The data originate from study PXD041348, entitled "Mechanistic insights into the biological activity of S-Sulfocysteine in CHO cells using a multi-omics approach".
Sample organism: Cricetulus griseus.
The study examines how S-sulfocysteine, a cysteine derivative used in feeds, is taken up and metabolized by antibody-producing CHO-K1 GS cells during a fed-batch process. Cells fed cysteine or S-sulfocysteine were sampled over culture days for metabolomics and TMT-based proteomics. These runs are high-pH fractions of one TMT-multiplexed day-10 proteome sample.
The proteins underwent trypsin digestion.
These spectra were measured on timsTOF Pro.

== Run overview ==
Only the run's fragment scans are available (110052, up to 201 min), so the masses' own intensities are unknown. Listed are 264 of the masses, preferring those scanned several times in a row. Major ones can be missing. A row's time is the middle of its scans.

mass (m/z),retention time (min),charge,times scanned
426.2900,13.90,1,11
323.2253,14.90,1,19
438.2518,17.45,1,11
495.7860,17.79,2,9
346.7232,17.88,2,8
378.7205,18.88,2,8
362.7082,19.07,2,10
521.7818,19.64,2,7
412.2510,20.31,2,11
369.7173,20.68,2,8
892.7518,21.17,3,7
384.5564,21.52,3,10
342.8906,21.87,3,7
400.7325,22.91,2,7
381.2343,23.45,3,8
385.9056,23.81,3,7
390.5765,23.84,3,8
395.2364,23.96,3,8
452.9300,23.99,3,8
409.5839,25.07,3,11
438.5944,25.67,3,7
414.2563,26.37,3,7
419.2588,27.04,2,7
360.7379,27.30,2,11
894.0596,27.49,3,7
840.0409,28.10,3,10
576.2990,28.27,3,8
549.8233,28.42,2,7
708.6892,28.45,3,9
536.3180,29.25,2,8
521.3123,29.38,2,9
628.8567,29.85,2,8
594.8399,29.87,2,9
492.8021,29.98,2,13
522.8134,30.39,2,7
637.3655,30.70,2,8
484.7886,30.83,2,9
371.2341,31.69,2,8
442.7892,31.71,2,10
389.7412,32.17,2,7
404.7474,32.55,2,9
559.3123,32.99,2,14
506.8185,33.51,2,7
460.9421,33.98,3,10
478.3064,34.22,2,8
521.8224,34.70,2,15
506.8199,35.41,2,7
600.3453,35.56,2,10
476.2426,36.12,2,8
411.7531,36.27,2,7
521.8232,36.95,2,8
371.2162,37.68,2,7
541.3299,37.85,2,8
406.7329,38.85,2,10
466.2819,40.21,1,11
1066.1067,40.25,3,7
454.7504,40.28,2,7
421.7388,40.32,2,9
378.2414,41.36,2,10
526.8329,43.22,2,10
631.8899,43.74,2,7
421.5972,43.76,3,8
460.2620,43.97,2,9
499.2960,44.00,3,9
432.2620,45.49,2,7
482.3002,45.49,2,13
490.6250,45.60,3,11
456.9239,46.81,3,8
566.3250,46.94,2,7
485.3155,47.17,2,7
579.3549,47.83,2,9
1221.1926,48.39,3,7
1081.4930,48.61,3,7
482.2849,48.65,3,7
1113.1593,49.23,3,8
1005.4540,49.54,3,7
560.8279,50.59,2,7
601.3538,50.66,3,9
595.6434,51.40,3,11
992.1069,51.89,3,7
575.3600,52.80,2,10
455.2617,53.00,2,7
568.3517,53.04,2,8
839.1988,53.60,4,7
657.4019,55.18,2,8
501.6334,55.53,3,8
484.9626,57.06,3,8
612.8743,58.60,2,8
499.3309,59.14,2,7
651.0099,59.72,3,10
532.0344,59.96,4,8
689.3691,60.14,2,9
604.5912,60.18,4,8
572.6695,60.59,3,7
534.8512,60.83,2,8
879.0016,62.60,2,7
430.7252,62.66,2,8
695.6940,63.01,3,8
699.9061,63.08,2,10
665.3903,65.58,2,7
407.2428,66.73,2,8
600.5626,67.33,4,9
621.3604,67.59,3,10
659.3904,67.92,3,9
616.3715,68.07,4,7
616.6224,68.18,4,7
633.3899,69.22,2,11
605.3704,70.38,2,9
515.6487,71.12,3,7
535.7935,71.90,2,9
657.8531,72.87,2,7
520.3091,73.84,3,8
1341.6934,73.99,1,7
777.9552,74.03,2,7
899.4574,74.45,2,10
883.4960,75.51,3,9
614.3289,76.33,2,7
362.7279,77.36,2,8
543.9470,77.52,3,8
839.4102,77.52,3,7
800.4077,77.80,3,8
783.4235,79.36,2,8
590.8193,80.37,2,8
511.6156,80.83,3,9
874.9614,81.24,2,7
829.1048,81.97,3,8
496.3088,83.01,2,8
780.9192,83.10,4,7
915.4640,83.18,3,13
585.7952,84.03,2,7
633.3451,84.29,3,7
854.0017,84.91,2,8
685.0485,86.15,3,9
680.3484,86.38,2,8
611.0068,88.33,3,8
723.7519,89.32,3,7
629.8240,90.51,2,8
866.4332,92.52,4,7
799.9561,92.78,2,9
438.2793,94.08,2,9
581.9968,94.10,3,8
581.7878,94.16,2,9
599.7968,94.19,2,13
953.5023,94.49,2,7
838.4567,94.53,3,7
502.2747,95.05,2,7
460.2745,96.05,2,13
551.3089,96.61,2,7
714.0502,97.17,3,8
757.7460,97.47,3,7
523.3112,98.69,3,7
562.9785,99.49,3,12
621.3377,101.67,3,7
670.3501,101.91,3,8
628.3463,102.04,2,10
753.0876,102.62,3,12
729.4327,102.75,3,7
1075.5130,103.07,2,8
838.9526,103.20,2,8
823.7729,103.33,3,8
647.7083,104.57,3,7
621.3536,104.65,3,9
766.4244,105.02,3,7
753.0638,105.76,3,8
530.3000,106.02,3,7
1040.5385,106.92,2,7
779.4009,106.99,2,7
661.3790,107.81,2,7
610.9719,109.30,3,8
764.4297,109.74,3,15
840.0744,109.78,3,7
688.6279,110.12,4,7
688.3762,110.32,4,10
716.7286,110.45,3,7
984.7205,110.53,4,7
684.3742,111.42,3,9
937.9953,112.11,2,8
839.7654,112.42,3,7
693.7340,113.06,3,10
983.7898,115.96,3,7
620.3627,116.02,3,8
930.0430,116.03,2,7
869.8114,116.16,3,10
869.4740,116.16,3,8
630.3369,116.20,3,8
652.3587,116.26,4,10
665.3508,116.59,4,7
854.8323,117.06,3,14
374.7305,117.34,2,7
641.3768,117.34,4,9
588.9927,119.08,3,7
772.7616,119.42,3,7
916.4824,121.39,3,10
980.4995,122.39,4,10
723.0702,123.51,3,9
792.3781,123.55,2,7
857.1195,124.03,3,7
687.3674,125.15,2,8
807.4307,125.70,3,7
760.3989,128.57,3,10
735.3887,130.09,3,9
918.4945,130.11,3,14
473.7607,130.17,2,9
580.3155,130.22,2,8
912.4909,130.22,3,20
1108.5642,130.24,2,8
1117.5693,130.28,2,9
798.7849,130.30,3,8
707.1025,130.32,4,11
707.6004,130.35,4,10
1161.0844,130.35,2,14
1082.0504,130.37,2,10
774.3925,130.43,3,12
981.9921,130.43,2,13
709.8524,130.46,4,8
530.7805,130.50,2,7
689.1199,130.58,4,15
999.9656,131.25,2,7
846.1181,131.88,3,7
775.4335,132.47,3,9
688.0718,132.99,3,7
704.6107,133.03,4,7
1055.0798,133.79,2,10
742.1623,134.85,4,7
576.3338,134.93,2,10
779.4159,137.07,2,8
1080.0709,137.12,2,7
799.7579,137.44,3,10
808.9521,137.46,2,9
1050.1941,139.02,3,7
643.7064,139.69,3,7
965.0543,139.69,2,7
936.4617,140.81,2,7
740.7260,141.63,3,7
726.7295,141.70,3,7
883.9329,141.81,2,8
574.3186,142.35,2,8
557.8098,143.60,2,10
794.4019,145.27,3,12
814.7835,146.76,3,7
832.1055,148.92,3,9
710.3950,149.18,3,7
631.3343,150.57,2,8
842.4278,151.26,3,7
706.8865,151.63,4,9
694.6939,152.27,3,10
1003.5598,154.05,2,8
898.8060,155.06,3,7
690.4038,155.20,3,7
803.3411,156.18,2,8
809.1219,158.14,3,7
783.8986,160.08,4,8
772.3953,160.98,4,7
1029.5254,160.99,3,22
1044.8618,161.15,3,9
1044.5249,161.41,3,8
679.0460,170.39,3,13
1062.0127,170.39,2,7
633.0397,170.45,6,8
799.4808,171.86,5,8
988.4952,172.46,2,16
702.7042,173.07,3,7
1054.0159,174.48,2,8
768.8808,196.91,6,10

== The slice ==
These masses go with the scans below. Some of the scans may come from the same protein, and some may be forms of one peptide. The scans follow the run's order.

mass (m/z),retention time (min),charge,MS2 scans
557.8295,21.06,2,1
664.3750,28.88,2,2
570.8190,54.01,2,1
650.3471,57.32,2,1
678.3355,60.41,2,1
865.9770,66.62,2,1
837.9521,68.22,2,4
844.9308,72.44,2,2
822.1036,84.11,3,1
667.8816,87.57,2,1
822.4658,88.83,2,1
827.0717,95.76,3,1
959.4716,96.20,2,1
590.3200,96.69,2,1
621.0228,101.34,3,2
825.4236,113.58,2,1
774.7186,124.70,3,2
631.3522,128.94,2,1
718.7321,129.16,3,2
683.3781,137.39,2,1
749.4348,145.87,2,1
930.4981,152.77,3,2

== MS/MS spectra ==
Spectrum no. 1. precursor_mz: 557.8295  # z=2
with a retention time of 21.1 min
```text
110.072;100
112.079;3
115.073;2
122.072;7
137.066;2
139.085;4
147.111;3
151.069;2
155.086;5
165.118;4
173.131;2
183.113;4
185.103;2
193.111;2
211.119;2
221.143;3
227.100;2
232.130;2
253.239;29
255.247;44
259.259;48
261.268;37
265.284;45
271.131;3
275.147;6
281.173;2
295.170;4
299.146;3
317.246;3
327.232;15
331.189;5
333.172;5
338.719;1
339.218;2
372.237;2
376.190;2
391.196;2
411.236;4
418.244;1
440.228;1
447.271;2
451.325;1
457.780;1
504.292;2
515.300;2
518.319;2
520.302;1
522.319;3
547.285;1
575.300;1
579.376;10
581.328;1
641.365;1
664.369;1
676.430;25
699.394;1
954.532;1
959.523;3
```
Match: no peptide assigned

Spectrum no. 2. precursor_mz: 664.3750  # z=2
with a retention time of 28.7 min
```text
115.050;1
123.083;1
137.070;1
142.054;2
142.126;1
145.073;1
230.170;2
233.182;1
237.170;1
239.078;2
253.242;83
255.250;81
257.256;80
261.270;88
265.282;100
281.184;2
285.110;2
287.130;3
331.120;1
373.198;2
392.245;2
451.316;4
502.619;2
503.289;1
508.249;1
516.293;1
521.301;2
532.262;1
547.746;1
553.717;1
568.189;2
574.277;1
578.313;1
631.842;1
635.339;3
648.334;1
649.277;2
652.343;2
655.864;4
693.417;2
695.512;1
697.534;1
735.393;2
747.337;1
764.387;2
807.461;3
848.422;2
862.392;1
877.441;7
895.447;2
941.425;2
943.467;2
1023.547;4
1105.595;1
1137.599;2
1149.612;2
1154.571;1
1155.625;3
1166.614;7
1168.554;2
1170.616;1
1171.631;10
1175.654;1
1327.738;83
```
Match: (tmtpro)-SEGGQGGK(tmtpro) 90%
What each peak is: y1 at 451.32, y4 at 693.42, y6 at 807.46, b1 at 392.25, b3 at 578.31, b4 at 635.34, b7 at 877.44, precursor-NH3^2+ at 655.86, precursor at 1327.74

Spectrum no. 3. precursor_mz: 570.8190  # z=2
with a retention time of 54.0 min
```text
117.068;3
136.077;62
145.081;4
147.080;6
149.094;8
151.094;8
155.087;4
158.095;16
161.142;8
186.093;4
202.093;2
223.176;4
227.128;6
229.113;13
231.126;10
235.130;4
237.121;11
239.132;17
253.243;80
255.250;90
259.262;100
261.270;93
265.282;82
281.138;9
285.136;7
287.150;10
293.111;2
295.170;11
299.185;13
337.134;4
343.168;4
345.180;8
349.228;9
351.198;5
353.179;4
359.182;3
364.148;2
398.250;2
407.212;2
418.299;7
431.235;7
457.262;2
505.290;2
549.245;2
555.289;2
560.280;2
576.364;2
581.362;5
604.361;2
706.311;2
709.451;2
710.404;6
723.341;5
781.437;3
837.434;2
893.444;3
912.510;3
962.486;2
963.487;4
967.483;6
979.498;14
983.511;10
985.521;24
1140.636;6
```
Match: (tmtpro)-IYEANAR 90%
What each peak is: y4 at 431.24, y5 at 560.28, y6 at 723.34, b1 at 418.30, b2 at 581.36, b3 at 710.40, b4 at 781.44, y1-NH3 at 158.10, y3-NH3 at 343.17, y6-NH3 at 706.31, precursor at 1140.64, imm(Y) at 136.08

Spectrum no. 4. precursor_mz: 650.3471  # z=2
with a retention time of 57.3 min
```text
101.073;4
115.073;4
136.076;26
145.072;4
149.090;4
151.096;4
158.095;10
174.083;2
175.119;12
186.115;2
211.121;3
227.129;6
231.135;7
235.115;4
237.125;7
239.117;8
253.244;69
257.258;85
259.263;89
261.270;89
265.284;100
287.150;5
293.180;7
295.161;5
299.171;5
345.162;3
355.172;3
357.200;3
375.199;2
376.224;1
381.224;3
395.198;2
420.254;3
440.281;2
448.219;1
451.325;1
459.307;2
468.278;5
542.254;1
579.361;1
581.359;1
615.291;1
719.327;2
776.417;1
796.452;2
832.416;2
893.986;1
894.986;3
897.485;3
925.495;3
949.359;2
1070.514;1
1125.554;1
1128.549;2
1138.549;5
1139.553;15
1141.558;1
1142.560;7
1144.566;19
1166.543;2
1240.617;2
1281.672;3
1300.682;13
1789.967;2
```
Match: (tmtpro)-YLSQEEAR 90%
What each peak is: y1 at 175.12, y3 at 375.20, y6 at 719.33, y7 at 832.42, b1 at 468.28, b2 at 581.36, b4 at 796.45, b5 at 925.50, y1-NH3 at 158.10, a1 at 440.28, imm(Y) at 136.08

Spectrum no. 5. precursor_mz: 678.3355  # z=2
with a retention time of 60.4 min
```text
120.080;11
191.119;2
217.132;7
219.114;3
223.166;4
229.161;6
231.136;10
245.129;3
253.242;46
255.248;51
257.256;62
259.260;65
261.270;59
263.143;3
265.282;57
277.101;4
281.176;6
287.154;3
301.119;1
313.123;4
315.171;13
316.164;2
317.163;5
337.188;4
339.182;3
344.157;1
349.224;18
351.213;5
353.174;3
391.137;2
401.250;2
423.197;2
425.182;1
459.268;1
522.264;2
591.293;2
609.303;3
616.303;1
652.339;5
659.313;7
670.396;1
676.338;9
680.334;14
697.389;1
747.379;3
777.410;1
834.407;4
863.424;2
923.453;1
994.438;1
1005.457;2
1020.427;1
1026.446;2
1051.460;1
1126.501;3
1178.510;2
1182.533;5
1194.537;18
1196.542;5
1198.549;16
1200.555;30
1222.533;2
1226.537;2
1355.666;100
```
Match: (tmtpro)-GC(cam)SAPFAADR 60%
What each peak is: y6 at 676.34, y7 at 747.38, y8 at 834.41, y9 at 994.44, b2 at 522.26, b3 at 609.30, b4 at 680.33, y3-NH3 at 344.16, y6-NH3 at 659.31, b3-H2O at 591.29, a4 at 652.34, precursor at 1355.67, imm(F) at 120.08

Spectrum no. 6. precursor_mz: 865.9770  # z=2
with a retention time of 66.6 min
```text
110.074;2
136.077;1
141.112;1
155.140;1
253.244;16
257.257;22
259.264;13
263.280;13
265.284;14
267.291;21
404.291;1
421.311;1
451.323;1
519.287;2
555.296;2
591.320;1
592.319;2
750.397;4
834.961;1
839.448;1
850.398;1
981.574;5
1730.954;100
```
Match: (tmtpro)-SEASAPAGAYAK(tmtpro) 70%
What each peak is: y1 at 451.32, y7 at 981.57, b3 at 592.32, b5 at 750.40, precursor at 1730.95, imm(Y) at 136.08

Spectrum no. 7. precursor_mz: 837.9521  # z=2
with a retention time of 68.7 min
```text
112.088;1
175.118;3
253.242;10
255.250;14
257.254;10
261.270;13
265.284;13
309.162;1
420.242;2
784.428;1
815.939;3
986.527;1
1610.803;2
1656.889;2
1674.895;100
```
Match: (tmtpro)-DAPTPGTSTTPGLR 60%
What each peak is: y1 at 175.12, y10 at 986.53, b1 at 420.24, precursor at 1674.90, imm(R-NH3) at 112.09

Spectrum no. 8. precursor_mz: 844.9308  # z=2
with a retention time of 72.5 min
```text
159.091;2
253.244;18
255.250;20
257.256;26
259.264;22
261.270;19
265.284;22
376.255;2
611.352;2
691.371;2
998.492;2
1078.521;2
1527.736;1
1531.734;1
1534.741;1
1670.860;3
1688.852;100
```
Match: (tmtpro)-AWEGGTGDC(cam)K(tmtpro) 90%
What each peak is: y2 at 611.35, y7 at 998.49, b1 at 376.26, b3 at 691.37, b8 at 1078.52, precursor at 1688.85, imm(W) at 159.09

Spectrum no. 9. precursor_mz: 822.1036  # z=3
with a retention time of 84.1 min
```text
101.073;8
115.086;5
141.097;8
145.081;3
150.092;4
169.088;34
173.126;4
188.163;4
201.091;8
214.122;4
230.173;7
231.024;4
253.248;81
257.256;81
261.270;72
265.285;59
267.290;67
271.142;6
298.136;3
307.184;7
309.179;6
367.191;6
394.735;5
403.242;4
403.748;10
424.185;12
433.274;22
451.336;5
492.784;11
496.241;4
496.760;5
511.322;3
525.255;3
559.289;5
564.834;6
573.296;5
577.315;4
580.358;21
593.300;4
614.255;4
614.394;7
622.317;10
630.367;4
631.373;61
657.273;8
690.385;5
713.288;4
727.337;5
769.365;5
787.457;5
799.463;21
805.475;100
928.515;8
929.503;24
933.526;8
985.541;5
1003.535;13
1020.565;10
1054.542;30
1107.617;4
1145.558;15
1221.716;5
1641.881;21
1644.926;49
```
Match: (tmtpro)-QPTPAEGC(cam)VLSSQPQEK(tmtpro) 99%
What each peak is: y2 at 580.36, y4 at 805.48, y4^2+ at 403.24, y5 at 933.53, y6 at 1020.57, b1 at 433.27, b3 at 631.37, b5 at 799.46, b6 at 928.52, b7 at 985.54, b8 at 1145.56, y4-H2O at 787.46, y6-NH3 at 1003.54, internal-PTPAE at 496.24

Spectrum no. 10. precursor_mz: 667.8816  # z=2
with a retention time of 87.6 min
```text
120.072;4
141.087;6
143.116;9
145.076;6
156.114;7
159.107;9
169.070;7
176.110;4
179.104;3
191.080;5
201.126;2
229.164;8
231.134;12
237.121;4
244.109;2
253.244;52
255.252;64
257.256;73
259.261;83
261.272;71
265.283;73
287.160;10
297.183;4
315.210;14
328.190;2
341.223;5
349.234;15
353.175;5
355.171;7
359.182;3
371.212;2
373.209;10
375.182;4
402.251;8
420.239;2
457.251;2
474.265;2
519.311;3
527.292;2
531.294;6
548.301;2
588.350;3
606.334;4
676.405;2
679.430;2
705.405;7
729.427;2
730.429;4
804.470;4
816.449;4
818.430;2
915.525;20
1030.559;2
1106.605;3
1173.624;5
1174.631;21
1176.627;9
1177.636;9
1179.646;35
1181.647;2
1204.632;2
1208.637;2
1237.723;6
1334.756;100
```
Match: (tmtpro)-DVSVVEGGLR 90%
What each peak is: y4 at 402.25, y5 at 531.29, y7 at 729.43, y8 at 816.45, y9 at 915.53, b1 at 420.24, b2 at 519.31, b3 at 606.33, b4 at 705.41, b5 at 804.47, precursor at 1334.76

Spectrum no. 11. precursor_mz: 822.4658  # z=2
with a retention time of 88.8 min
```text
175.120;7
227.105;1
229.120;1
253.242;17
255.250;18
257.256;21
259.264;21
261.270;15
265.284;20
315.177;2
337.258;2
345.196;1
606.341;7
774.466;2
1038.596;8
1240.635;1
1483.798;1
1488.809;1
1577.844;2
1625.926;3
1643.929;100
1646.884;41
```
Match: (tmtpro)-VSDPEVVATPVAR 90%
What each peak is: y1 at 175.12, y10 at 1038.60, y12 at 1240.64, b3 at 606.34, precursor at 1643.93

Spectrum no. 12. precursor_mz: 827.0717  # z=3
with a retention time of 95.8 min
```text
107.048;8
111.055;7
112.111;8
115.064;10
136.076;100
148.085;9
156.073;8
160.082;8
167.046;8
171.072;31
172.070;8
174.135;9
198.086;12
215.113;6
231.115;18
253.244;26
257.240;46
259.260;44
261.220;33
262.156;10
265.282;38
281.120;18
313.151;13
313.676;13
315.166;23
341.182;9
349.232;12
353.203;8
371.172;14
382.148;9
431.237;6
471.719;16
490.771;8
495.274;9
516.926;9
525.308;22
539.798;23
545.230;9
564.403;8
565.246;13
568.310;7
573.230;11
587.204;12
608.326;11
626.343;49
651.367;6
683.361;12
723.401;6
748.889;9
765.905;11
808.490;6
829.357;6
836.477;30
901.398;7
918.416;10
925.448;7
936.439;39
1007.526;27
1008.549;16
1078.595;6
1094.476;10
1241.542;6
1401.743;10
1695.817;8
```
Match: (tmtpro)-AYSPLGGGAGSYSASSSLNADSR 90%
What each peak is: y2 at 262.16, y9 at 936.44, b3 at 626.34, b4 at 723.40, b5 at 836.48, b9 at 1078.60, y5-NH3 at 545.23, y9-H2O at 918.42, b3-H2O at 608.33, a5 at 808.49, internal-GGG at 172.07, internal-SLN at 315.17, imm(Y) at 136.08

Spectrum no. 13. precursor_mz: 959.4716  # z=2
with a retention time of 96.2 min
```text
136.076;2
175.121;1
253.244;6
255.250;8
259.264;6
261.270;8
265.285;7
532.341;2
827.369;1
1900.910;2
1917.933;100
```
Match: (tmtpro)-NLPSYPDTEC(cam)VYR 90%
What each peak is: y1 at 175.12, y6 at 827.37, b2 at 532.34, precursor at 1917.93, imm(Y) at 136.08

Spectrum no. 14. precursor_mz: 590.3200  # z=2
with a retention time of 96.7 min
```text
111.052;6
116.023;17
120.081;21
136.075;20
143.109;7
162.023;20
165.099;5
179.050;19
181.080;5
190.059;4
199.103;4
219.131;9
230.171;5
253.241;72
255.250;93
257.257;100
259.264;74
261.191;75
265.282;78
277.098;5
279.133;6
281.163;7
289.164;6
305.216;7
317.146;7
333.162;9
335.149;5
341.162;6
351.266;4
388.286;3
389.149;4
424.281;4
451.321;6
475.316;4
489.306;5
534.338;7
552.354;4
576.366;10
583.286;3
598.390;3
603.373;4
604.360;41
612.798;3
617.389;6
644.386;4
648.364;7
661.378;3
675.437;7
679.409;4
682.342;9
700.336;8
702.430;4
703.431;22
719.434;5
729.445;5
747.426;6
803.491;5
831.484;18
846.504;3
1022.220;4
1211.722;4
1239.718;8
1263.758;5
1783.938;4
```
Match: (tmtpro)-IGEVQVAC(cam) 65%
What each peak is: y1 at 179.05, b2 at 475.32, b3 at 604.36, b4 at 703.43, b5 at 831.48, a3 at 576.37, a4 at 675.44, a5 at 803.49

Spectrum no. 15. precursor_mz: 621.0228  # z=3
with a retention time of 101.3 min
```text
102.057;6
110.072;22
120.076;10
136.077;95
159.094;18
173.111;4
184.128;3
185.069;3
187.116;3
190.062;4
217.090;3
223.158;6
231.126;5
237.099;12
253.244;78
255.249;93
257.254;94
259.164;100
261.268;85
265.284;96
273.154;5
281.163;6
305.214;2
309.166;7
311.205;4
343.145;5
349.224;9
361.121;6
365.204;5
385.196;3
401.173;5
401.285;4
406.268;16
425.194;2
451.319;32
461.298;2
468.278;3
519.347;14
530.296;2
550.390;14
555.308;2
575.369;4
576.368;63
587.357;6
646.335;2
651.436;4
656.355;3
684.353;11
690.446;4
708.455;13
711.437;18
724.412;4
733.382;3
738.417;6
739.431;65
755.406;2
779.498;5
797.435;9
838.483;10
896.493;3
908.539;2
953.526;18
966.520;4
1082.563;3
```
Match: (tmtpro)-TLGYVDEAGTVK(tmtpro) 99%
What each peak is: y1 at 451.32, y2 at 550.39, y3 at 651.44, y4 at 708.46, y5 at 779.50, y6 at 908.54, b1 at 406.27, b2 at 519.35, b3 at 576.37, b4 at 739.43, b6 at 953.53, b7 at 1082.56, y4-H2O at 690.45, a4 at 711.44, imm(Y) at 136.08, cleaved tag at 305.21
Likely co-fragmented peptide: (tmtpro)-YSELVQNHADLLR [z=3] - y3 at 401.29, b2 at 555.31, b3 at 684.35, y6 at 724.41, b4 at 797.44

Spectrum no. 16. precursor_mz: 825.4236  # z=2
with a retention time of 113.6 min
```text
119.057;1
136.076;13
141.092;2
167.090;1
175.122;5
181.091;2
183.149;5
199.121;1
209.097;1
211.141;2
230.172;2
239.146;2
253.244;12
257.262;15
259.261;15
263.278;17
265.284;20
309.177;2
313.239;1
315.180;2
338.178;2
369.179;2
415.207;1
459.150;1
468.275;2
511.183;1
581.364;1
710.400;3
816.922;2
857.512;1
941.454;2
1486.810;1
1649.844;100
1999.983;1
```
Match: (tmtpro)-YLEPLYNDYR 55%
What each peak is: y1 at 175.12, y2 at 338.18, b1 at 468.28, b2 at 581.36, b3 at 710.40, precursor-NH3^2+ at 816.92, precursor at 1649.84, imm(Y) at 136.08

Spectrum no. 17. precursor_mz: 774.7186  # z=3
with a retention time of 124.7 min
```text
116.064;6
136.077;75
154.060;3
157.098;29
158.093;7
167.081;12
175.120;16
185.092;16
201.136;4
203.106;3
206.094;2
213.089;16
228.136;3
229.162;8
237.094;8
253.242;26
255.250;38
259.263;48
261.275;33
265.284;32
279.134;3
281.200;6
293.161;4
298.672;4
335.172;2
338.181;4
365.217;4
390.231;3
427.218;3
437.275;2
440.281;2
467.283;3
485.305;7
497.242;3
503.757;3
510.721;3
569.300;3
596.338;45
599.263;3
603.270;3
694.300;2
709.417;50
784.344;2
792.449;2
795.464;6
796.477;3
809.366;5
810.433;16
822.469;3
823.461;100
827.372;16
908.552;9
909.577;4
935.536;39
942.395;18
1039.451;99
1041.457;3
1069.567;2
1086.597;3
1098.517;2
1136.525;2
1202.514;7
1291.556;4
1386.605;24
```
Match: (tmtpro)-YQLNLPSYPDTEC(cam)VYR 99%
What each peak is: y1 at 175.12, y2 at 338.18, y6 at 827.37, y7 at 942.40, y8 at 1039.45, y9 at 1202.51, y11 at 1386.61, b2 at 596.34, b3 at 709.42, b4 at 823.46, y1-NH3 at 158.09, y6-H2O at 809.37, a1 at 440.28, a4 at 795.46, internal-PS-CO at 157.10, internal-PS-H2O at 167.08, internal-PS at 185.09, internal-PD at 213.09, internal-LN at 228.14, imm(Y) at 136.08

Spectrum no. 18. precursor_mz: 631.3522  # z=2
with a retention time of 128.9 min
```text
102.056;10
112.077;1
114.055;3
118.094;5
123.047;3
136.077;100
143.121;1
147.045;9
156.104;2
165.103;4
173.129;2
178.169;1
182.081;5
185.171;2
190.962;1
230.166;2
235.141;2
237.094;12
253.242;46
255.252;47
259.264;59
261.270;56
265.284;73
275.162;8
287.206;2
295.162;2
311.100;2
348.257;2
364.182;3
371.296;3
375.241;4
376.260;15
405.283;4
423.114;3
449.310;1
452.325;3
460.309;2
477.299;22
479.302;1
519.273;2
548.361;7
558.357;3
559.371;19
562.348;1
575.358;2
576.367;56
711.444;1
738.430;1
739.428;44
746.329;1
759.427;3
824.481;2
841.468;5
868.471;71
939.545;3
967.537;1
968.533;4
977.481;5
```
Match: (tmtpro)-ATVYEVIY 98%
What each peak is: y1 at 182.08, y2 at 295.16, b2 at 477.30, b3 at 576.37, b4 at 739.43, b5 at 868.47, b6 at 967.54, b3-H2O at 558.36, a1 at 348.26, a6 at 939.55, imm(E) at 102.06, imm(Y) at 136.08

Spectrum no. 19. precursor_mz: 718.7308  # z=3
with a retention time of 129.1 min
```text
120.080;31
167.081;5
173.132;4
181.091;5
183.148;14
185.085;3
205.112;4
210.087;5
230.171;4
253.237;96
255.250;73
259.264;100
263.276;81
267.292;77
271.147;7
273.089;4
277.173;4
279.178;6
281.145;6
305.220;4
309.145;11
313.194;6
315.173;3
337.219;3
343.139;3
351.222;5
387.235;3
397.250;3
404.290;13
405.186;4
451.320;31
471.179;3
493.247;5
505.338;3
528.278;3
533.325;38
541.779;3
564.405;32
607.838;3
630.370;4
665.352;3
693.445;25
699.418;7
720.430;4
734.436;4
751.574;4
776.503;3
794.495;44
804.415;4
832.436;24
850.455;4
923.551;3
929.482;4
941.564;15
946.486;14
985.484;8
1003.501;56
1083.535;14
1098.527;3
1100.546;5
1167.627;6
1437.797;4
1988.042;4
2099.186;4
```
Match: (tmtpro)-VEPSDNGPLFTELK(tmtpro) 90%
What each peak is: y1 at 451.32, y2 at 564.41, y3 at 693.45, y4 at 794.50, y5 at 941.56, y10 at 1437.80, b2 at 533.33, b5 at 832.44, b6 at 946.49, b7 at 1003.50, b8 at 1100.55, y5-H2O at 923.55, b7-H2O at 985.48, b8-NH3 at 1083.54, imm(F) at 120.08

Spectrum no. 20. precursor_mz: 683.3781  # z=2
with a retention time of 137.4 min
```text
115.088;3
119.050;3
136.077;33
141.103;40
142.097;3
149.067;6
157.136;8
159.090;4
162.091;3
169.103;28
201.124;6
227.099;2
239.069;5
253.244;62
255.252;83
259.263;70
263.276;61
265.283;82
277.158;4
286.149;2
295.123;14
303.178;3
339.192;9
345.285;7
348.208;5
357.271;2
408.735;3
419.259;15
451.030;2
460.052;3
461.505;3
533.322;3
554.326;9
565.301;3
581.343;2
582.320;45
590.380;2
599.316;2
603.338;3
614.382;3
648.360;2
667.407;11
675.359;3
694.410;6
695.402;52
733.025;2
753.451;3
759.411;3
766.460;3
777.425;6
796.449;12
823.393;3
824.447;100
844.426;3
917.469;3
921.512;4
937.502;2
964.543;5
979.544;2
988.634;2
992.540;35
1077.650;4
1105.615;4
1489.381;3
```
Match: (tmtpro)-NYLEPAILE 98%
What each peak is: b1 at 419.26, b2 at 582.32, b3 at 695.40, b4 at 824.45, b5 at 921.51, b6 at 992.54, b7 at 1105.62, b2-NH3 at 565.30, a2 at 554.33, a3 at 667.41, a4 at 796.45, a6 at 964.54, imm(Y) at 136.08

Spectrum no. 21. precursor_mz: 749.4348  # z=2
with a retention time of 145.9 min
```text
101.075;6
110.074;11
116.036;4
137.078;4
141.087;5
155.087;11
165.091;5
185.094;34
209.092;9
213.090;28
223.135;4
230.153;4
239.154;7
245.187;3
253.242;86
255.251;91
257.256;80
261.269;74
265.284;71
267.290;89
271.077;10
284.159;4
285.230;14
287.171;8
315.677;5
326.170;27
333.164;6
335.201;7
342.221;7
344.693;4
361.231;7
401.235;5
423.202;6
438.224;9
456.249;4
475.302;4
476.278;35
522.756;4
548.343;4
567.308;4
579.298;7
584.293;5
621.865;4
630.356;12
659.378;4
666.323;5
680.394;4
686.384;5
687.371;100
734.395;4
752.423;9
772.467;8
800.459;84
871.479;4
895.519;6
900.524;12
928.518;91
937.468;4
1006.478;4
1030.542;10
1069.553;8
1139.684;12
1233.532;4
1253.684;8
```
Match: (tmtpro)-GNPGGIQPDLLI 98%
What each peak is: y2 at 245.19, b2 at 476.28, b4 at 630.36, b5 at 687.37, b6 at 800.46, b7 at 928.52, b10 at 1253.68, y6-H2O at 680.39, a5 at 659.38, a6 at 772.47, a7 at 900.52, internal-PDL at 326.17

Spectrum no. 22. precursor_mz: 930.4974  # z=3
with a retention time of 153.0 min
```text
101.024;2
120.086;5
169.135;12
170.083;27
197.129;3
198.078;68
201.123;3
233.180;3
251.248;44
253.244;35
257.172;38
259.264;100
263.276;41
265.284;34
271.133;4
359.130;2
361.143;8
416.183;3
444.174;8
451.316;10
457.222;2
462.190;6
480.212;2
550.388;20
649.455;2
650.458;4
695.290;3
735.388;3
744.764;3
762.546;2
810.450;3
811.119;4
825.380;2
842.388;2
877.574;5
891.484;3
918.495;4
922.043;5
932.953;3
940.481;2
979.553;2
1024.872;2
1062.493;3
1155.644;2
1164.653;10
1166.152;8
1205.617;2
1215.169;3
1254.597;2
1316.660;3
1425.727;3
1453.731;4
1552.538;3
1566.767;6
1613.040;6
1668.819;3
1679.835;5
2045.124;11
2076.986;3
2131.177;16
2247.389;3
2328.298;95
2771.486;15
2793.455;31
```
Match: (tmtpro)-SSGGYTALHLAAM(ox)HGHVEVVK(tmtpro) isolated at M+1 25% or (tmtpro)-PRHDWHQTGGEVTISVYAK(tmtpro) 20%
Different peptides fit this precursor.
What each peak is (top candidate): y1 at 451.32, y2 at 550.39, y3 at 649.46, y5 at 877.57, y19^2+ at 1155.64, y3 isotope at 650.46

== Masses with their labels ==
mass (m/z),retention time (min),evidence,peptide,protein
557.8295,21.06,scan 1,not assigned,-
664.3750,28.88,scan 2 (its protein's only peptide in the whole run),(tmtpro)-SEGGQGGK(tmtpro),Tumor necrosis factor receptor superfamily member 1B-like protein (A0A061IJ72) (rests on one peptide)
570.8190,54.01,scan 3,(tmtpro)-IYEANAR,Vrk1
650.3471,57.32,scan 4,(tmtpro)-YLSQEEAR,Naxe
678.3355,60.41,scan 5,(tmtpro)-GC(cam)SAPFAADR (uncertain),"Bcat1, if the peptide is right"
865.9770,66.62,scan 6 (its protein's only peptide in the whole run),(tmtpro)-SEASAPAGAYAK(tmtpro) (uncertain),"Gprasp1, if the peptide is right (rests on one peptide)"
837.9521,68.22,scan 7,(tmtpro)-DAPTPGTSTTPGLR (uncertain),"Tle3, if the peptide is right"
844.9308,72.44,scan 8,(tmtpro)-AWEGGTGDC(cam)K(tmtpro),Bcat1
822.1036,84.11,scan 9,(tmtpro)-QPTPAEGC(cam)VLSSQPQEK(tmtpro),Tgfbr3
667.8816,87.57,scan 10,(tmtpro)-DVSVVEGGLR,Superkiller complex protein 2 (G3HZD7)
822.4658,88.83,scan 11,(tmtpro)-VSDPEVVATPVAR,28S ribosomal protein S30 (A0A061IG64)
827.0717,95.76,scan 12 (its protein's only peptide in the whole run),(tmtpro)-AYSPLGGGAGSYSASSSLNADSR,Store-operated calcium entry-associated regulatory factor (A0A8C2N3N4) (rests on one peptide)
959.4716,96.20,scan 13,(tmtpro)-NLPSYPDTEC(cam)VYR,Naxe
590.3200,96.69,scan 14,(tmtpro)-IGEVQVAC(cam) (uncertain),"Superkiller complex protein 2 (G3HZD7), if the peptide is right"
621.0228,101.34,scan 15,(tmtpro)-TLGYVDEAGTVK(tmtpro),Superkiller complex protein 2 (G3HZD7)
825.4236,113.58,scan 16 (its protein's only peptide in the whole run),(tmtpro)-YLEPLYNDYR (uncertain),"Prpf38a, if the peptide is right (rests on one peptide)"
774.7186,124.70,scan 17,(tmtpro)-YQLNLPSYPDTEC(cam)VYR,Naxe
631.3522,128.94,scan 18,(tmtpro)-ATVYEVIY,Tle3
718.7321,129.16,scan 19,(tmtpro)-VEPSDNGPLFTELK(tmtpro),Vrk1
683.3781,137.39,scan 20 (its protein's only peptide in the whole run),(tmtpro)-NYLEPAILE,Atp2a2 (rests on one peptide)
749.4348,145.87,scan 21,(tmtpro)-GNPGGIQPDLLI,Naxe
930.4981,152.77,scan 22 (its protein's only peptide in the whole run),(tmtpro)-SSGGYTALHLAAM(ox)HGHVEVVK(tmtpro) isolated at M+1 (only a guess),"Sowahc, if the peptide is right (rests on one peptide)"

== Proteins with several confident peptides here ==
- Scans 3 and 19: 2 peptides of Serine/threonine-protein kinase VRK1 (Vrk1, A0A8C2M2U9). These scans cover residues 72-85 and 141-147 of its 443 residues.
- Scans 4, 13, 17 and 21: 4 peptides of NAD(P)H-hydrate epimerase (Naxe, A0A8C2MZF4). These scans cover residues 53-60, 222-233 and 265-280 of its 282 residues.
- Scans 10 and 15: 2 peptides of Superkiller complex protein 2 (I79_016437, G3HZD7). These scans cover residues 959-968 and 1031-1042 of its 1316 residues. Scan 14 may belong here too.